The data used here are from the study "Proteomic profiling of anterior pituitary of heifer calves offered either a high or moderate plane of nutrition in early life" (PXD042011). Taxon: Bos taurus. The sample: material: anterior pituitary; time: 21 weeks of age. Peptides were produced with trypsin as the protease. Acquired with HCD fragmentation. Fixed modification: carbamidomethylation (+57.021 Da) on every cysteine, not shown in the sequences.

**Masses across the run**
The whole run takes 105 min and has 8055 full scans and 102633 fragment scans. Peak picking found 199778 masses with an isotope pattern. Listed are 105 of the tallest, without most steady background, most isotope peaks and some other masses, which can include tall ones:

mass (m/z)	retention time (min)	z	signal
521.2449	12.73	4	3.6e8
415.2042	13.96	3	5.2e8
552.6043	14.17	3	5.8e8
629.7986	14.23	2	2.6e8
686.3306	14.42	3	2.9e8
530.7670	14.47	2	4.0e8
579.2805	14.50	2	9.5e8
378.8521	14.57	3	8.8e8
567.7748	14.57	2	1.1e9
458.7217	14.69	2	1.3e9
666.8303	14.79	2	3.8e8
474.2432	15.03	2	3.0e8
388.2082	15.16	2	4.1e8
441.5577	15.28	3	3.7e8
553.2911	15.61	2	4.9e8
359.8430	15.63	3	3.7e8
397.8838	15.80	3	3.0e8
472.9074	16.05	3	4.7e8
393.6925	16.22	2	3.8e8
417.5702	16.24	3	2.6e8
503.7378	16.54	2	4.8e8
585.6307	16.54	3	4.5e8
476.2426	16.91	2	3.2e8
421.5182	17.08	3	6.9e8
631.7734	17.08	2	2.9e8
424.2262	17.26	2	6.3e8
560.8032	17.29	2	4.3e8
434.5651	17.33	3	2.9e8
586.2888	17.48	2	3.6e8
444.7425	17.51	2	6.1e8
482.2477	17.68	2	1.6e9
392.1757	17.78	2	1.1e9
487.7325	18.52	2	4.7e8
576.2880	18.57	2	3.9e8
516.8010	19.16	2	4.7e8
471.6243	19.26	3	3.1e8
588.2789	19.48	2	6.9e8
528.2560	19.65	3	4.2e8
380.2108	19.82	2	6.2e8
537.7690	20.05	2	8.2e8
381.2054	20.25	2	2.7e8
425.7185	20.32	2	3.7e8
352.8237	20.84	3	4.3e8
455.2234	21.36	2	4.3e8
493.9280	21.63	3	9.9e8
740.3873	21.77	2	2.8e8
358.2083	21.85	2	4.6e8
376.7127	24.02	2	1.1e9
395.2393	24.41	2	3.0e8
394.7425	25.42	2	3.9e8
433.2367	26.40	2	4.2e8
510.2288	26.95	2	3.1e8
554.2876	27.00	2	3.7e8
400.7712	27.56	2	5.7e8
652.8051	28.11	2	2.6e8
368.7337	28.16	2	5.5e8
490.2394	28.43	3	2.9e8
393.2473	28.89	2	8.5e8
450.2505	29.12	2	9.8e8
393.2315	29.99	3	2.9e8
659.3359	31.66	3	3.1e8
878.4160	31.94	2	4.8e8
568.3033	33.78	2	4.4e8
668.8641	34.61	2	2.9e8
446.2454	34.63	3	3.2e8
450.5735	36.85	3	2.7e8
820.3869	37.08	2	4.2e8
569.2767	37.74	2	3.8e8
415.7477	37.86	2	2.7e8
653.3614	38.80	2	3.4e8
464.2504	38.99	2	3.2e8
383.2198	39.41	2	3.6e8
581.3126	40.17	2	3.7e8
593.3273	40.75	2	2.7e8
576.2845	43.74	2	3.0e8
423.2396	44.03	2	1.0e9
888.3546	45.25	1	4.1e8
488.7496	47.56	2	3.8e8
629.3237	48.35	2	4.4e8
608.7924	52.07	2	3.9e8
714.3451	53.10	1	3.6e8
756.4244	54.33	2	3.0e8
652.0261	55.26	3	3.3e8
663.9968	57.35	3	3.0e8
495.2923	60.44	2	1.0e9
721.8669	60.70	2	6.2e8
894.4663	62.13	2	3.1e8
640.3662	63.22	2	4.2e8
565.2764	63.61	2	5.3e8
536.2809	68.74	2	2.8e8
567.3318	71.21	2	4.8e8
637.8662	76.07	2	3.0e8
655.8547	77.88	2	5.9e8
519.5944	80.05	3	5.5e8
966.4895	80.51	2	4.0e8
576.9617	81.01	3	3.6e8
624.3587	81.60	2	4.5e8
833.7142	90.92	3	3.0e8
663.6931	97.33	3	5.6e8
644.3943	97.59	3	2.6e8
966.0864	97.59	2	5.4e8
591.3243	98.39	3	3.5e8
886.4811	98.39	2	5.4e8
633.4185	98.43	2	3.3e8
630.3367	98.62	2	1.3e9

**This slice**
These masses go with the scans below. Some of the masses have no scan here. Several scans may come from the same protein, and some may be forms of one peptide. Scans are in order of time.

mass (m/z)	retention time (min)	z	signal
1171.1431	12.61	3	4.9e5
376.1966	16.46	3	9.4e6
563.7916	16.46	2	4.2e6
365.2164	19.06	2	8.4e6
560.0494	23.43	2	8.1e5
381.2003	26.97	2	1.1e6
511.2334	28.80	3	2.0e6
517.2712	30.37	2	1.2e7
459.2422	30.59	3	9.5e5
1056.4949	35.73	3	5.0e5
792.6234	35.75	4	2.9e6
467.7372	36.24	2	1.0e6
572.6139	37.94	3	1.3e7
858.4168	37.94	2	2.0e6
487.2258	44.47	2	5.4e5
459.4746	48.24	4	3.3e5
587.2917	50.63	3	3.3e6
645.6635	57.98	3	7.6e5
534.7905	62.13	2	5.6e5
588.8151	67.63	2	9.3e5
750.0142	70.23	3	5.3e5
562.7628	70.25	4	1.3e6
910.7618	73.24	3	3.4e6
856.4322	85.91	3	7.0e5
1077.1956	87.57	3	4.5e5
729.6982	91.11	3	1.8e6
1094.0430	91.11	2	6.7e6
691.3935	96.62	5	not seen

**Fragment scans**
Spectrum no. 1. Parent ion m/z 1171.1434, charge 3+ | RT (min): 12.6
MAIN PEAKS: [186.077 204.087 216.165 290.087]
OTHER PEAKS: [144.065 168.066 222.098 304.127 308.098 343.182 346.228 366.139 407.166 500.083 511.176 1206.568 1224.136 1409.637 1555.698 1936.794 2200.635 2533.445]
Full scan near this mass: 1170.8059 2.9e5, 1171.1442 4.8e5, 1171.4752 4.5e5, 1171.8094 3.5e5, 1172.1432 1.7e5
Top hit: no peptide assigned

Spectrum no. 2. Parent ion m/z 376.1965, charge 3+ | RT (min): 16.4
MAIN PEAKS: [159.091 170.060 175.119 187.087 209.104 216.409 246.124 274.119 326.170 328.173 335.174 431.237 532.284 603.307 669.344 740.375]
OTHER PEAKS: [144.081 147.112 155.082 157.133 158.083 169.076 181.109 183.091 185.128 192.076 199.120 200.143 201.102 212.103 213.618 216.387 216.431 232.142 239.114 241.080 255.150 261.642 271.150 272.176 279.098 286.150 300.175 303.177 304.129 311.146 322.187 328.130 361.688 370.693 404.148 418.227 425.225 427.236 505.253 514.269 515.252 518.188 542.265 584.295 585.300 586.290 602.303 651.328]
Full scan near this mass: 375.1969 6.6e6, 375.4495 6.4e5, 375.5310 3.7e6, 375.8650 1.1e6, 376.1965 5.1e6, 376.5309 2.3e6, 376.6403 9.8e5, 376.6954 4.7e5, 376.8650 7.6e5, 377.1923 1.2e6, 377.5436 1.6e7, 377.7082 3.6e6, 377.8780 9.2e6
Top hit: SWIAHTQQR (99%)
Ions assigned:
internal IA-CO 157.133
immonium W 159.091
y1 175.119
internal AH-CO 181.109
internal IA 185.128
internal AH 209.104
internal HT 239.114
a2 246.124
b2 274.119
y2-NH3 286.150
y2 303.177
internal IAH 322.187
y5-H2O²⁺ 326.170
y5²⁺ 335.174
y6-H2O²⁺ 361.688
y6²⁺ 370.693
y7-H2O²⁺ 418.227
y7²⁺ 427.236
y3 431.237
y4-H2O 514.269
y4-NH3 515.252
y4 532.284
y5-H2O 651.328
y5 669.344
y6 740.375
Likely also present: NRGPPPSWGR (3+), giving y2 232.142, b2 271.150, b3 328.173, b4 425.225, y4 505.253, y5 602.303

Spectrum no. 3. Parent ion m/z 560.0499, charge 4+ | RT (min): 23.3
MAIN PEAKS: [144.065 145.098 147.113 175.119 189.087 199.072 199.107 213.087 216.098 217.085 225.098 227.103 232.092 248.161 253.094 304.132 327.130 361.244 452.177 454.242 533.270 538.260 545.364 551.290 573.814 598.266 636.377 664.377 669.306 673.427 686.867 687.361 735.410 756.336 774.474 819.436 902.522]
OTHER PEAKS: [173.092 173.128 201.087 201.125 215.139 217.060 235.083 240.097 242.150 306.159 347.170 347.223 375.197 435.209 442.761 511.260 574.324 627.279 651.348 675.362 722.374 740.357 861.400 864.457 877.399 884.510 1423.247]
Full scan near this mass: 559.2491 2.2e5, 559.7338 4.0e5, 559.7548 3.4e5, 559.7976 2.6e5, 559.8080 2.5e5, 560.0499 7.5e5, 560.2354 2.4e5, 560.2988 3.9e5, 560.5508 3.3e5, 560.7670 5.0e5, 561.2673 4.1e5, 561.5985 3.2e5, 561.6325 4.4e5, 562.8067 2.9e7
Top hit: ARPEPLAEPEPGAREPPPPTK via the M+1 peak (99%)
Ions assigned:
y1 147.113
y2 248.161
b4 454.242
internal PGARE 511.260
b5 551.290
y11²⁺ 573.814
y6 636.377
b6 664.377
y13²⁺ 686.867
y20³⁺ 722.374
b7 735.410
b8 864.457

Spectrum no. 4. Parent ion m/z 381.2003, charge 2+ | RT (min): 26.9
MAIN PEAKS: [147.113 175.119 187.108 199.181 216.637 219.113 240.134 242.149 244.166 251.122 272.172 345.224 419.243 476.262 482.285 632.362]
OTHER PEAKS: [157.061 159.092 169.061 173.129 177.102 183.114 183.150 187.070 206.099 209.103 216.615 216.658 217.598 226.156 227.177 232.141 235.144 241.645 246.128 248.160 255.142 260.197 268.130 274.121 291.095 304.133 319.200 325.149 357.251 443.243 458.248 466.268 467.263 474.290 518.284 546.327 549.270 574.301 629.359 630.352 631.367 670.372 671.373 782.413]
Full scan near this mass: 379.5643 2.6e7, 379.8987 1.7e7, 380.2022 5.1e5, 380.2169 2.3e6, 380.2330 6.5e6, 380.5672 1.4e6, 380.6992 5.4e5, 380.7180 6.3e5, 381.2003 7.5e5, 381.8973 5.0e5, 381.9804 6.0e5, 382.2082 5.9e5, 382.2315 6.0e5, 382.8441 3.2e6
Top hit: EGVGFPR (99%)
Ions assigned:
b2-H2O 169.061
y1 175.119
b2 187.070
y2-NH3 255.142
b3-H2O 268.130
y2 272.172
b4-H2O 325.149
y3 419.243
y4-H2O 458.248
y4 476.262
y6 632.362

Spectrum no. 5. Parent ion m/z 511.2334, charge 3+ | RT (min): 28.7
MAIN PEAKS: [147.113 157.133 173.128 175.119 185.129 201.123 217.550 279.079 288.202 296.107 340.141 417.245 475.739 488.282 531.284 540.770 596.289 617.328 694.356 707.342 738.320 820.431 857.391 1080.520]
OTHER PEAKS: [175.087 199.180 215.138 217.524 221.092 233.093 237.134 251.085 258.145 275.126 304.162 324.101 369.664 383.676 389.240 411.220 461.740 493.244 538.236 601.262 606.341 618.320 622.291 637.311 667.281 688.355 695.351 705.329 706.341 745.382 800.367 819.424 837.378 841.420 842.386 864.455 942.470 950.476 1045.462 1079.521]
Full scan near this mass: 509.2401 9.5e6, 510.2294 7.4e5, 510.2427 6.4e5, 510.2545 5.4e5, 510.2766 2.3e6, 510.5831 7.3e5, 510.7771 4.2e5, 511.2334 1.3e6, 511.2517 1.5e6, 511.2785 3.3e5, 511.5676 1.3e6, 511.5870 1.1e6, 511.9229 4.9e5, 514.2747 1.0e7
Top hit: CYQSEFGRDLEK (90%)
Ions assigned:
y1 147.113
y2-H2O 258.145
a2 296.107
b2 324.101
y3 389.240
y9²⁺ 540.770
y10-NH3²⁺ 596.289
y7 864.455
y9 1080.520
Likely also present: VGGHAAEYGAEALER (3+), giving y1 175.119, y2 304.162, y3 417.245, y4 488.282, y5 617.328, b7 622.291, y7 745.382

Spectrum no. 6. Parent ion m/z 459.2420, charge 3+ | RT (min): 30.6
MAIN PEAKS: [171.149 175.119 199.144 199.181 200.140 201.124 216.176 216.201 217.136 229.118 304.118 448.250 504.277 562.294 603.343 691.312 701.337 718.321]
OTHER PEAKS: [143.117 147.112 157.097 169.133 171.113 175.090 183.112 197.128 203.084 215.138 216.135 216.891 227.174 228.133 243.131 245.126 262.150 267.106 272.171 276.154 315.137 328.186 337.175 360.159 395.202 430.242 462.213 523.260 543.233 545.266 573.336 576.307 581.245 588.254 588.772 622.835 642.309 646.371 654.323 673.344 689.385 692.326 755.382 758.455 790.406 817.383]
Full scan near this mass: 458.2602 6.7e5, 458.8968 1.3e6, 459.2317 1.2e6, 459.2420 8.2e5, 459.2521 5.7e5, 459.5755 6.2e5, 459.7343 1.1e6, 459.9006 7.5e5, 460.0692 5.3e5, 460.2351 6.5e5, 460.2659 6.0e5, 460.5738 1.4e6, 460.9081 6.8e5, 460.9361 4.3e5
Top hit: MANRDLLNSVSR (99%)
Ions assigned:
a2 175.090
y1 175.119
b2 203.084
y2-NH3 245.126
y2 262.150
y4-H2O 430.242
y4 448.250
y5-NH3 545.266
y5 562.294
b5 588.254
y11²⁺ 622.835
a6 673.344
b6 701.337

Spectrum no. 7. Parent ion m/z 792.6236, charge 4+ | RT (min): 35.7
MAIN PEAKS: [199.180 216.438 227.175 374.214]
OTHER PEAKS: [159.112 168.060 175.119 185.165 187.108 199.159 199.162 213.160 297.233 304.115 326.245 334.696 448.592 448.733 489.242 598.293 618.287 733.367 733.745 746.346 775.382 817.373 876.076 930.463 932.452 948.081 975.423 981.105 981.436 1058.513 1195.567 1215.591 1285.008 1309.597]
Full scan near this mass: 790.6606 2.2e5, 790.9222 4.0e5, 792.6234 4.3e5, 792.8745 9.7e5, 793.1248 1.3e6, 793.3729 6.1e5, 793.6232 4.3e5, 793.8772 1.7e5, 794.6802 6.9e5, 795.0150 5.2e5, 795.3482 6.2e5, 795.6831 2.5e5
Top hit: LLVSMCQGNRDENQNVNHQLAQEDAQR (90%)
Ions assigned:
internal VS-CO 159.112
y1 175.119
internal LV-CO 185.165
internal VS 187.108
a2 199.180
internal LV 213.160
b2 227.175
b3 326.245
y3 374.214
y4 489.242
y10²⁺ 598.293
y5 618.287
y6 746.346
y7 817.373
y8 930.463
y24³⁺ 948.081
y25³⁺ 981.105
y25³⁺ iso1 981.436
y9 1058.513

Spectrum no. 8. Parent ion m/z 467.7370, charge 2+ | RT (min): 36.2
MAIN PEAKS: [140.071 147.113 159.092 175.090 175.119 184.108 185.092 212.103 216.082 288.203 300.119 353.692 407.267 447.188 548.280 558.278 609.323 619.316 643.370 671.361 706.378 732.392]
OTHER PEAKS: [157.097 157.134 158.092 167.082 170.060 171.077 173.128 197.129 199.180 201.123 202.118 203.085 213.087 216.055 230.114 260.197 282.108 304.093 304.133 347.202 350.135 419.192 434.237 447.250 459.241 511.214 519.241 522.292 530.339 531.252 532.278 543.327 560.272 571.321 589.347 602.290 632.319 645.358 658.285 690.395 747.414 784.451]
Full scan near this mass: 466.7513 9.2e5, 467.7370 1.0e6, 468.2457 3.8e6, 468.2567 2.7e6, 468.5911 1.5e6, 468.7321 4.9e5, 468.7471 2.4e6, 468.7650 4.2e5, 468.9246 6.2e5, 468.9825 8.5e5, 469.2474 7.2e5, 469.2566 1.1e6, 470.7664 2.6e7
Top hit: AMSDLELR (95%)
Ions assigned:
y1-NH3 158.092
a2 175.090
y1 175.119
b2 203.085
y2 288.203
y5 645.358
y6 732.392

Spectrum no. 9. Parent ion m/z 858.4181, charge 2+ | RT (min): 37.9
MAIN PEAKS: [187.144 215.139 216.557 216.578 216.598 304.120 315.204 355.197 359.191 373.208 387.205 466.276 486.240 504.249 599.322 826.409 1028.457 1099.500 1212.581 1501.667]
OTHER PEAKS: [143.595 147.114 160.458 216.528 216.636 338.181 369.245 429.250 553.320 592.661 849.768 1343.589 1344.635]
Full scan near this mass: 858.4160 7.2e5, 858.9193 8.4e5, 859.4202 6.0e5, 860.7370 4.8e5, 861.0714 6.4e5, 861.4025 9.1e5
Top hit: TLGTMIASDTSGDYRK (99%)
Ions assigned:
y1 147.114
a2 187.144
b2 215.139
b4-H2O 355.197
b4 373.208
y3 466.276
b5-H2O 486.240
b5 504.249
b6-H2O 599.322
y7 826.409
y9 1028.457
y10 1099.500
y11 1212.581

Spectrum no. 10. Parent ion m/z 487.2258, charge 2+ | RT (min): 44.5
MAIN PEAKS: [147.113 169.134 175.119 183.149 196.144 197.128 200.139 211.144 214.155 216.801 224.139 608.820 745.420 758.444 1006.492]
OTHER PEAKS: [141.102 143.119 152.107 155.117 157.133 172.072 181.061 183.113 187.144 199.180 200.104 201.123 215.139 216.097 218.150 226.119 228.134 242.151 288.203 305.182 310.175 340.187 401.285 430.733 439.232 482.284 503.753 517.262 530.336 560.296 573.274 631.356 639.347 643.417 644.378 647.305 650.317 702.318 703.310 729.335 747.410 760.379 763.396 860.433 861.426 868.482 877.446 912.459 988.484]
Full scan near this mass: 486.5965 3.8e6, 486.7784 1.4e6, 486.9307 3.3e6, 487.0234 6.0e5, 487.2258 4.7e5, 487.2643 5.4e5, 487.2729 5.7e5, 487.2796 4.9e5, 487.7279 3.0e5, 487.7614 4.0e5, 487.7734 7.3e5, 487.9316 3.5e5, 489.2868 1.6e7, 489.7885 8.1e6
Top hit: GNVMDFYK (90%)
Ions assigned:
y1 147.113
b2 172.072
y2 310.175
y3-H2O 439.232
y5 703.310

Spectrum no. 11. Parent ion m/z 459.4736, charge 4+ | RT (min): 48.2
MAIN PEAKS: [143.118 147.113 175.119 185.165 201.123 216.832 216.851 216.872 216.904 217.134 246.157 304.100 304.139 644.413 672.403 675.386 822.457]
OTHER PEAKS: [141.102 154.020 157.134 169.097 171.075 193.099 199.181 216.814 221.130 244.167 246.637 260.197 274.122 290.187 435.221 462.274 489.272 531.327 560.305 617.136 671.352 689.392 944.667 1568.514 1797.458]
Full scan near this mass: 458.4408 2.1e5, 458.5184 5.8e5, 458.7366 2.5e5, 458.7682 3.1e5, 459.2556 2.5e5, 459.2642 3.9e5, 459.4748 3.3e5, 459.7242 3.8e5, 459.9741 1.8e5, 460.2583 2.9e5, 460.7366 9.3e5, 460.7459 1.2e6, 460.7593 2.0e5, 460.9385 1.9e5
Top hit: RVDFHDVQDYADNIK (80%) or anything else (20%)
Ions assigned:
y1 147.113
y2 260.197
b7²⁺ 435.221
y4 489.272
y5 560.305

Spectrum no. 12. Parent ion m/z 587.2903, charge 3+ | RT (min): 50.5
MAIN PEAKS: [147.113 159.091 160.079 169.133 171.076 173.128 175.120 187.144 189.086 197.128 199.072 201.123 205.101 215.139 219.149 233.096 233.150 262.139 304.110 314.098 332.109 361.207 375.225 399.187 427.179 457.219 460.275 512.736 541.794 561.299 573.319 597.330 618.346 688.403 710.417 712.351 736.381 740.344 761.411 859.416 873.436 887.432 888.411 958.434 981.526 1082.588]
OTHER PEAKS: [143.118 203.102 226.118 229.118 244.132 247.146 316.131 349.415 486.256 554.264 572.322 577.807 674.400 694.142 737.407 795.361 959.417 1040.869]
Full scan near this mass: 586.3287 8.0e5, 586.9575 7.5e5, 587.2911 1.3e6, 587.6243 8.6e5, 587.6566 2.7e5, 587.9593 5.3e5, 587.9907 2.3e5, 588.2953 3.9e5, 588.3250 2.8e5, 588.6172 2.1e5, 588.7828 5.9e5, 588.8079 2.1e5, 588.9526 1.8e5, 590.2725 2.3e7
Top hit: ARGDGPWFHYPTIDK (99%)
Ions assigned:
y1 147.113
immonium W 159.091
y2-H2O 244.132
y2 262.139
y3 375.225
b5 457.219
b9²⁺ 512.736
b6 554.264
y5 573.319
a7 712.351
y6 736.381
b7 740.344
a8 859.416
y7 873.436
b8 887.432
Likely also present: ESDIMTTNGVIHVVDK (3+), giving b3 332.109, y3 361.207, y4 460.275, y5 597.330, y6 710.417

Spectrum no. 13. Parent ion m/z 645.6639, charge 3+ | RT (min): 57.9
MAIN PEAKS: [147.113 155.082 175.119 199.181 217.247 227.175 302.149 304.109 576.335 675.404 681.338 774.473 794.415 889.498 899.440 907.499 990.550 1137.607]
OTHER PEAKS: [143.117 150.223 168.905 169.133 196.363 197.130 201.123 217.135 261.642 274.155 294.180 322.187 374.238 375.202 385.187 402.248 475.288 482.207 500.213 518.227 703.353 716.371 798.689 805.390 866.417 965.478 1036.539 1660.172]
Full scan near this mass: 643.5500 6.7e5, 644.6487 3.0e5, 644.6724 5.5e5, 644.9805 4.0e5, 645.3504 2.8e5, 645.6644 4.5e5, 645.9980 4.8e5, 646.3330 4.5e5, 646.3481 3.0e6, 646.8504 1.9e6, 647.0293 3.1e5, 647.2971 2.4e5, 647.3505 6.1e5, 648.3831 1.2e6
Top hit: RVFYDILEPQNHEFK (90%)
Ions assigned:
y1 147.113
y2 294.180
b5 681.338
b6 794.415
y7 899.440
b7 907.499
b8 1036.539
Likely also present: GPFTDVVTTNLK (2+), giving b2 155.082, b3 302.149, y3 374.238, y4 475.288, y5 576.335, y6 675.404, y7 774.473, y8 889.498, y10 1137.607

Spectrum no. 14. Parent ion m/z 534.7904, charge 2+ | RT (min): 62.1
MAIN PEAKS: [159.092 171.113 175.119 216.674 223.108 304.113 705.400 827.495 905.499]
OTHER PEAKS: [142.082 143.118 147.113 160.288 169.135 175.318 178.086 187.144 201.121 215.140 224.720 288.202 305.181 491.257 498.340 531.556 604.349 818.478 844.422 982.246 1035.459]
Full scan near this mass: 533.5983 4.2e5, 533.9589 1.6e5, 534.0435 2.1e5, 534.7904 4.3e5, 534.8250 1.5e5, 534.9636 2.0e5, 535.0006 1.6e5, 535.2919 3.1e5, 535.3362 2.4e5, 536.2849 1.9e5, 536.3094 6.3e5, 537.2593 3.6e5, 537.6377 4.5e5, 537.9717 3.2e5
Top hit: YSLTIWTGK (99%)
Ions assigned:
y1 147.113
immonium W 159.092
a2 223.108
y3 305.181
y4 491.257
y5 604.349
y6 705.400
y7 818.478
y8 905.499

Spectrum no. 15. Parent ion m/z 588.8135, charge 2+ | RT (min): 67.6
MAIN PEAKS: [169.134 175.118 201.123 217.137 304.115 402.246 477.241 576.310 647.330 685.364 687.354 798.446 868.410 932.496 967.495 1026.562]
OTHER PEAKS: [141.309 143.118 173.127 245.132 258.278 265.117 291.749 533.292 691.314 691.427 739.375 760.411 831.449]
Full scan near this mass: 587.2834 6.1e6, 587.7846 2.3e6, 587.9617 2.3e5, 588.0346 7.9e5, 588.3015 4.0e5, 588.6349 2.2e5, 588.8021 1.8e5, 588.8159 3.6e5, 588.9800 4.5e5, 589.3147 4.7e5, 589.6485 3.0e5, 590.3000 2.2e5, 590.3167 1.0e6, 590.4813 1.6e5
Top hit: IMTALNMLGGR (99%)
Ions assigned:
y1 175.118
a2 217.137
b2 245.132
y4 402.246
y5 533.292
y6 647.330
y7 760.411
y8 831.449
y9 932.496

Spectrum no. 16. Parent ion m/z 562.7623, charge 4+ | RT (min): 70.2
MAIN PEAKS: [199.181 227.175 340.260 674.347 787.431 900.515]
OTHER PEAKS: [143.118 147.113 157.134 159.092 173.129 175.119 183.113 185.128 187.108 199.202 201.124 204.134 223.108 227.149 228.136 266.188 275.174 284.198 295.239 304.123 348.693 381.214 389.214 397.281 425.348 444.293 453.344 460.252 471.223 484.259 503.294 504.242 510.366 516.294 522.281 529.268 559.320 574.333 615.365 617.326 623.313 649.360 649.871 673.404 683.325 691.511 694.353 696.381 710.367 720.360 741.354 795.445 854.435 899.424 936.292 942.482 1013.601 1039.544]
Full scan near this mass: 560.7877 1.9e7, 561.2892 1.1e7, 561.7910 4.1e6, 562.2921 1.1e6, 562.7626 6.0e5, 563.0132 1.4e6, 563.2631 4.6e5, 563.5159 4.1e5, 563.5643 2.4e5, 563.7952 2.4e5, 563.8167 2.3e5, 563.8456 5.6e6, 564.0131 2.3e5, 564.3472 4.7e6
Top hit: VTSYCHETMTGWVHDVLGR (90%)
Ions assigned:
immonium W 159.092
a2 173.129
y1 175.119
b2-H2O 183.113
b2 201.124
y6²⁺ 348.693
y4 444.293
y5 559.320
y6 696.381
y7 795.445

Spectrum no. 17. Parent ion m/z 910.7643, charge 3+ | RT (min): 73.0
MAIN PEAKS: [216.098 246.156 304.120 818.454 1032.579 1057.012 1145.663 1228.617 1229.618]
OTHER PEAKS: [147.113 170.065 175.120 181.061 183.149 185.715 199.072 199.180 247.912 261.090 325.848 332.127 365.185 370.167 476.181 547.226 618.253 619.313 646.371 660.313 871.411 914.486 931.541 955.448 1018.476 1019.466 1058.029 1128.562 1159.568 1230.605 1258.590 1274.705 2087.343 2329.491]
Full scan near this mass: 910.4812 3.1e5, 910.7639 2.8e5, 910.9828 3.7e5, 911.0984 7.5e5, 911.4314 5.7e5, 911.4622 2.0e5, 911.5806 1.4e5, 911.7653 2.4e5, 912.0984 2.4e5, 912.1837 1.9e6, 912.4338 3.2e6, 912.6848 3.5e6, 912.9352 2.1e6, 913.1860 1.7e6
Top hit: SQMEAAGFTISGANHPICPVMLGDAR (90%)
Ions assigned:
y1 175.120
b2-NH3 199.072
b2 216.098
y2 246.156
internal MEA 332.127
b4 476.181
b5 547.226
b6 618.253
y9 1018.476
b10-NH3 1019.466
y20²⁺ 1057.012
y11 1228.617
y11 iso1 1229.618

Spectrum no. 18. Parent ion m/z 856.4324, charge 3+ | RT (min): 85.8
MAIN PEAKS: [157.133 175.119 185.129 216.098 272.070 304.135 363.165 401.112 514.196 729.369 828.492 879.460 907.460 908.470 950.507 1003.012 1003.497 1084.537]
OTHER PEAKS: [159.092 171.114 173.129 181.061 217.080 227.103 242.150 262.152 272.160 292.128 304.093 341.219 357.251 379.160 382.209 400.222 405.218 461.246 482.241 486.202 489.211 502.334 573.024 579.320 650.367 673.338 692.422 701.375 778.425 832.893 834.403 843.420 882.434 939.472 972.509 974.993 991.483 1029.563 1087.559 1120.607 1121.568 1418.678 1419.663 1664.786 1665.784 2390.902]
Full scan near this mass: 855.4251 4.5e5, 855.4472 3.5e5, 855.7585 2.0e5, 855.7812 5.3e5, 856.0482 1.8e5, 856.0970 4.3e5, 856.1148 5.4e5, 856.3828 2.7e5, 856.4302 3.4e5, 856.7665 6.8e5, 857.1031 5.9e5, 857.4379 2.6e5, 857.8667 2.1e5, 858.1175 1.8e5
Top hit: LASQYGALVFVDESHATGFLGATGR (99%)
Ions assigned:
a2 157.133
y1 175.119
b2 185.129
internal GAL 242.150
b3 272.160
internal YGA 292.128
internal GALV 341.219
internal SQY 379.160
b4-H2O 382.209
b4 400.222
y5 461.246
b7-H2O 673.338
y8 778.425
y16²⁺ 832.893
y9 879.460
y17²⁺ 882.434
y10 950.507
y20²⁺ 1003.012
y21²⁺ 1084.537
y11 1087.559
y14 1418.678
y16 1664.786
y16 iso1 1665.784

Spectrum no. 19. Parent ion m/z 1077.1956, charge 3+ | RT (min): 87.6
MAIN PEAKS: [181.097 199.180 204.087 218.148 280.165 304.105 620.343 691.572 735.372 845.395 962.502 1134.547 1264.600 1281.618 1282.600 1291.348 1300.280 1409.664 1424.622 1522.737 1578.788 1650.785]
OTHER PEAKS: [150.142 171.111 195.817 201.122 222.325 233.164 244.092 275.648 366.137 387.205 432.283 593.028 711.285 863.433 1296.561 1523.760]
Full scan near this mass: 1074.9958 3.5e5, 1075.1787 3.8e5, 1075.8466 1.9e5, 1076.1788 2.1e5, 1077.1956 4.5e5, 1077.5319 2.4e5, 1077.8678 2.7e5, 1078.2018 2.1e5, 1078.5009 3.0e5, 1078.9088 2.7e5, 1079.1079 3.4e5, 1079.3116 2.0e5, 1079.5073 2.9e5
Top hit: LLCGGGAAADRGYFIQPTVFGDVQDGMTIAK via the M+1 peak (80%) or LLCGGGAAADRGYFIQ[Deamidated]PTVFGDVQDGMTIAK (10%)
Ions assigned for the first candidate:
a2 199.180
y2-NH3 201.122
y2 218.148
internal QD 244.092
b3 387.205
y4 432.283
y6 620.343
y7 735.372
y8 863.433
y9 962.502
y11 1134.547
y12-NH3 1264.600
y12 1281.618
b14 1409.664
b15 1522.737
y15 1578.788
b16 1650.785

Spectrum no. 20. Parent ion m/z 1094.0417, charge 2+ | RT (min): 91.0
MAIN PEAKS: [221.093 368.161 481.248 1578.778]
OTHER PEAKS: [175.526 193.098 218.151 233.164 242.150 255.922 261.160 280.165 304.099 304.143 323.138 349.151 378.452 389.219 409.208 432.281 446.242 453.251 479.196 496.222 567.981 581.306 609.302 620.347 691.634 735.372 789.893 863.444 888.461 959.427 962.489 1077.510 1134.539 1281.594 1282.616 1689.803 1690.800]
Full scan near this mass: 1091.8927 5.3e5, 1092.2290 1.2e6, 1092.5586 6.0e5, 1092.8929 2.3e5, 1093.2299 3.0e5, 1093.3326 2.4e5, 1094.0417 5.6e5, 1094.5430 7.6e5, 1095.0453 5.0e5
Top hit: GYFIQPTVFGDVQDGMTIAK (99%)
Ions assigned:
a2 193.098
y2 218.151
b2 221.093
internal FI-CO 233.164
internal IQ 242.150
internal FI 261.160
b3 368.161
internal FIQ 389.219
y4 432.281
a4 453.251
b4 481.248
a5 581.306
b5 609.302
y6 620.347
y7 735.372
y15²⁺ 789.893
y8 863.444
b8-H2O 888.461
y9 962.489
y10 1077.510
y11 1134.539
y12 1281.594
y15 1578.778
y16-NH3 1689.803
y16-NH3 iso1 1690.800

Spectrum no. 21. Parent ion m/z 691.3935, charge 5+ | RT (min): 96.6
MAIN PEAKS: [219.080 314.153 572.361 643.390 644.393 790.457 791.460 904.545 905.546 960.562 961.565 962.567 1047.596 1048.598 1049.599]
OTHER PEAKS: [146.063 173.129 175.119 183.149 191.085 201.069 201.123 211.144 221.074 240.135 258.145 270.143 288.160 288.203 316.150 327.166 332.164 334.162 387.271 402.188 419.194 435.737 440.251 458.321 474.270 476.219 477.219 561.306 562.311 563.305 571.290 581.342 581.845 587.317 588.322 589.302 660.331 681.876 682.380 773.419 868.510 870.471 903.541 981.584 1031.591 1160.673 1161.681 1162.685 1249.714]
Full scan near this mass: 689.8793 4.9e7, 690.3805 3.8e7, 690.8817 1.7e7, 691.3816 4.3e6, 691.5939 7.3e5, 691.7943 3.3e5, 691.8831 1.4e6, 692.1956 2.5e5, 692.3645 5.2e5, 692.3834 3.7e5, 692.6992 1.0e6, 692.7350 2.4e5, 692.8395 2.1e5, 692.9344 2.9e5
Top hit: KKPIQEPEVPQLDVPSLRPIFGIPLADAVER via the M+1 peak (60%) or anything else (40%)
Ions assigned:
y1 175.119
y8²⁺ 435.737
y4 474.270
y5-H2O 571.290
y5 589.302
y6 660.331
y7 773.419
y16-H2O²⁺ 868.510
y8 870.471
b9-H2O 1031.591
b9 1049.599

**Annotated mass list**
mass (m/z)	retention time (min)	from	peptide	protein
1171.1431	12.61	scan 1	not assigned	-
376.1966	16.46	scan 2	SWIAHTQQR	RCN3
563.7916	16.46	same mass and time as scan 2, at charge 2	SWIAHTQQR	RCN3
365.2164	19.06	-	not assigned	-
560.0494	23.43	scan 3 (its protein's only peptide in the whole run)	ARPEPLAEPEPGAREPPPPTK via the M+1 peak	RALBP1 (rests on one peptide)
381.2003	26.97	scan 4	EGVGFPR	AVP
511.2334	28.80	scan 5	CYQSEFGRDLEK	ANXA7
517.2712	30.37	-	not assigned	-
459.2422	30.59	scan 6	MANRDLLNSVSR	ANXA7
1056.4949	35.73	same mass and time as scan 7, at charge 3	LLVSMCQGNRDENQNVNHQLAQEDAQR	ANXA7
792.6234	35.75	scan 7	LLVSMCQGNRDENQNVNHQLAQEDAQR	ANXA7
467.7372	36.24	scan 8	AMSDLELR	AVP
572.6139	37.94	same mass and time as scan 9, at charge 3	TLGTMIASDTSGDYRK	ANXA7
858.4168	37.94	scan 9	TLGTMIASDTSGDYRK	ANXA7
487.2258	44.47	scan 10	GNVMDFYK	NR3C1
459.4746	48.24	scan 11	RVDFHDVQDYADNIK (uncertain)	RAB24, if the peptide is right
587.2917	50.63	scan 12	ARGDGPWFHYPTIDK	NDUFB5
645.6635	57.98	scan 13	RVFYDILEPQNHEFK	FAM151B
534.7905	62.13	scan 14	YSLTIWTGK	FAM151B
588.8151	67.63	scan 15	IMTALNMLGGR	NR3C1
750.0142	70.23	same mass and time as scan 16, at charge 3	VTSYCHETMTGWVHDVLGR	CTSC
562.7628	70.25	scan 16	VTSYCHETMTGWVHDVLGR	CTSC
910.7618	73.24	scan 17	SQMEAAGFTISGANHPICPVMLGDAR	GCAT
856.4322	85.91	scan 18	LASQYGALVFVDESHATGFLGATGR	GCAT
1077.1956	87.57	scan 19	LLCGGGAAADRGYFIQPTVFGDVQDGMTIAK via the M+1 peak (uncertain)	ALDH2
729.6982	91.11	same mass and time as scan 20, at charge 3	GYFIQPTVFGDVQDGMTIAK	ALDH2
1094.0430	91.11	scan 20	GYFIQPTVFGDVQDGMTIAK	ALDH2
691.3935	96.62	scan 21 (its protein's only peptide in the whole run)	KKPIQEPEVPQLDVPSLRPIFGIPLADAVER via the M+1 peak (uncertain)	RALBP1, if the peptide is right (rests on one peptide)

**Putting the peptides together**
- Scans 4 and 8: 2 peptides of Vasopressin-neurophysin 2-copeptin (AVP, P01180). These scans cover residues 32-39 and 118-124 of its 166 residues.
- Scans 5, 6, 7 and 9: 4 peptides of Annexin A7 (ANXA7, P20072). These scans cover residues 273-284, 297-323, 361-372 and 440-455 of its 463 residues.
- Scans 10 and 15: 2 peptides of Glucocorticoid receptor (NR3C1, A0A3Q1M7I4). These scans cover residues 25-32 and 564-574 of its 782 residues.
- Scans 13 and 14: 2 peptides of Family with sequence similarity 151 member B (FAM151B, A0A3Q1N8K4). These scans cover residues 238-246 and 266-280 of its 289 residues.
- Scans 17 and 18: 2 peptides of 2-amino-3-ketobutyrate coenzyme A ligase, mitochondrial (GCAT, Q0P5L8). These scans cover residues 220-244 and 332-357 of its 419 residues.
- Scans 19 and 20: 2 peptides of Aldehyde dehydrogenase, mitochondrial (ALDH2, P20000). These scans cover residues 387-417 of its 520 residues.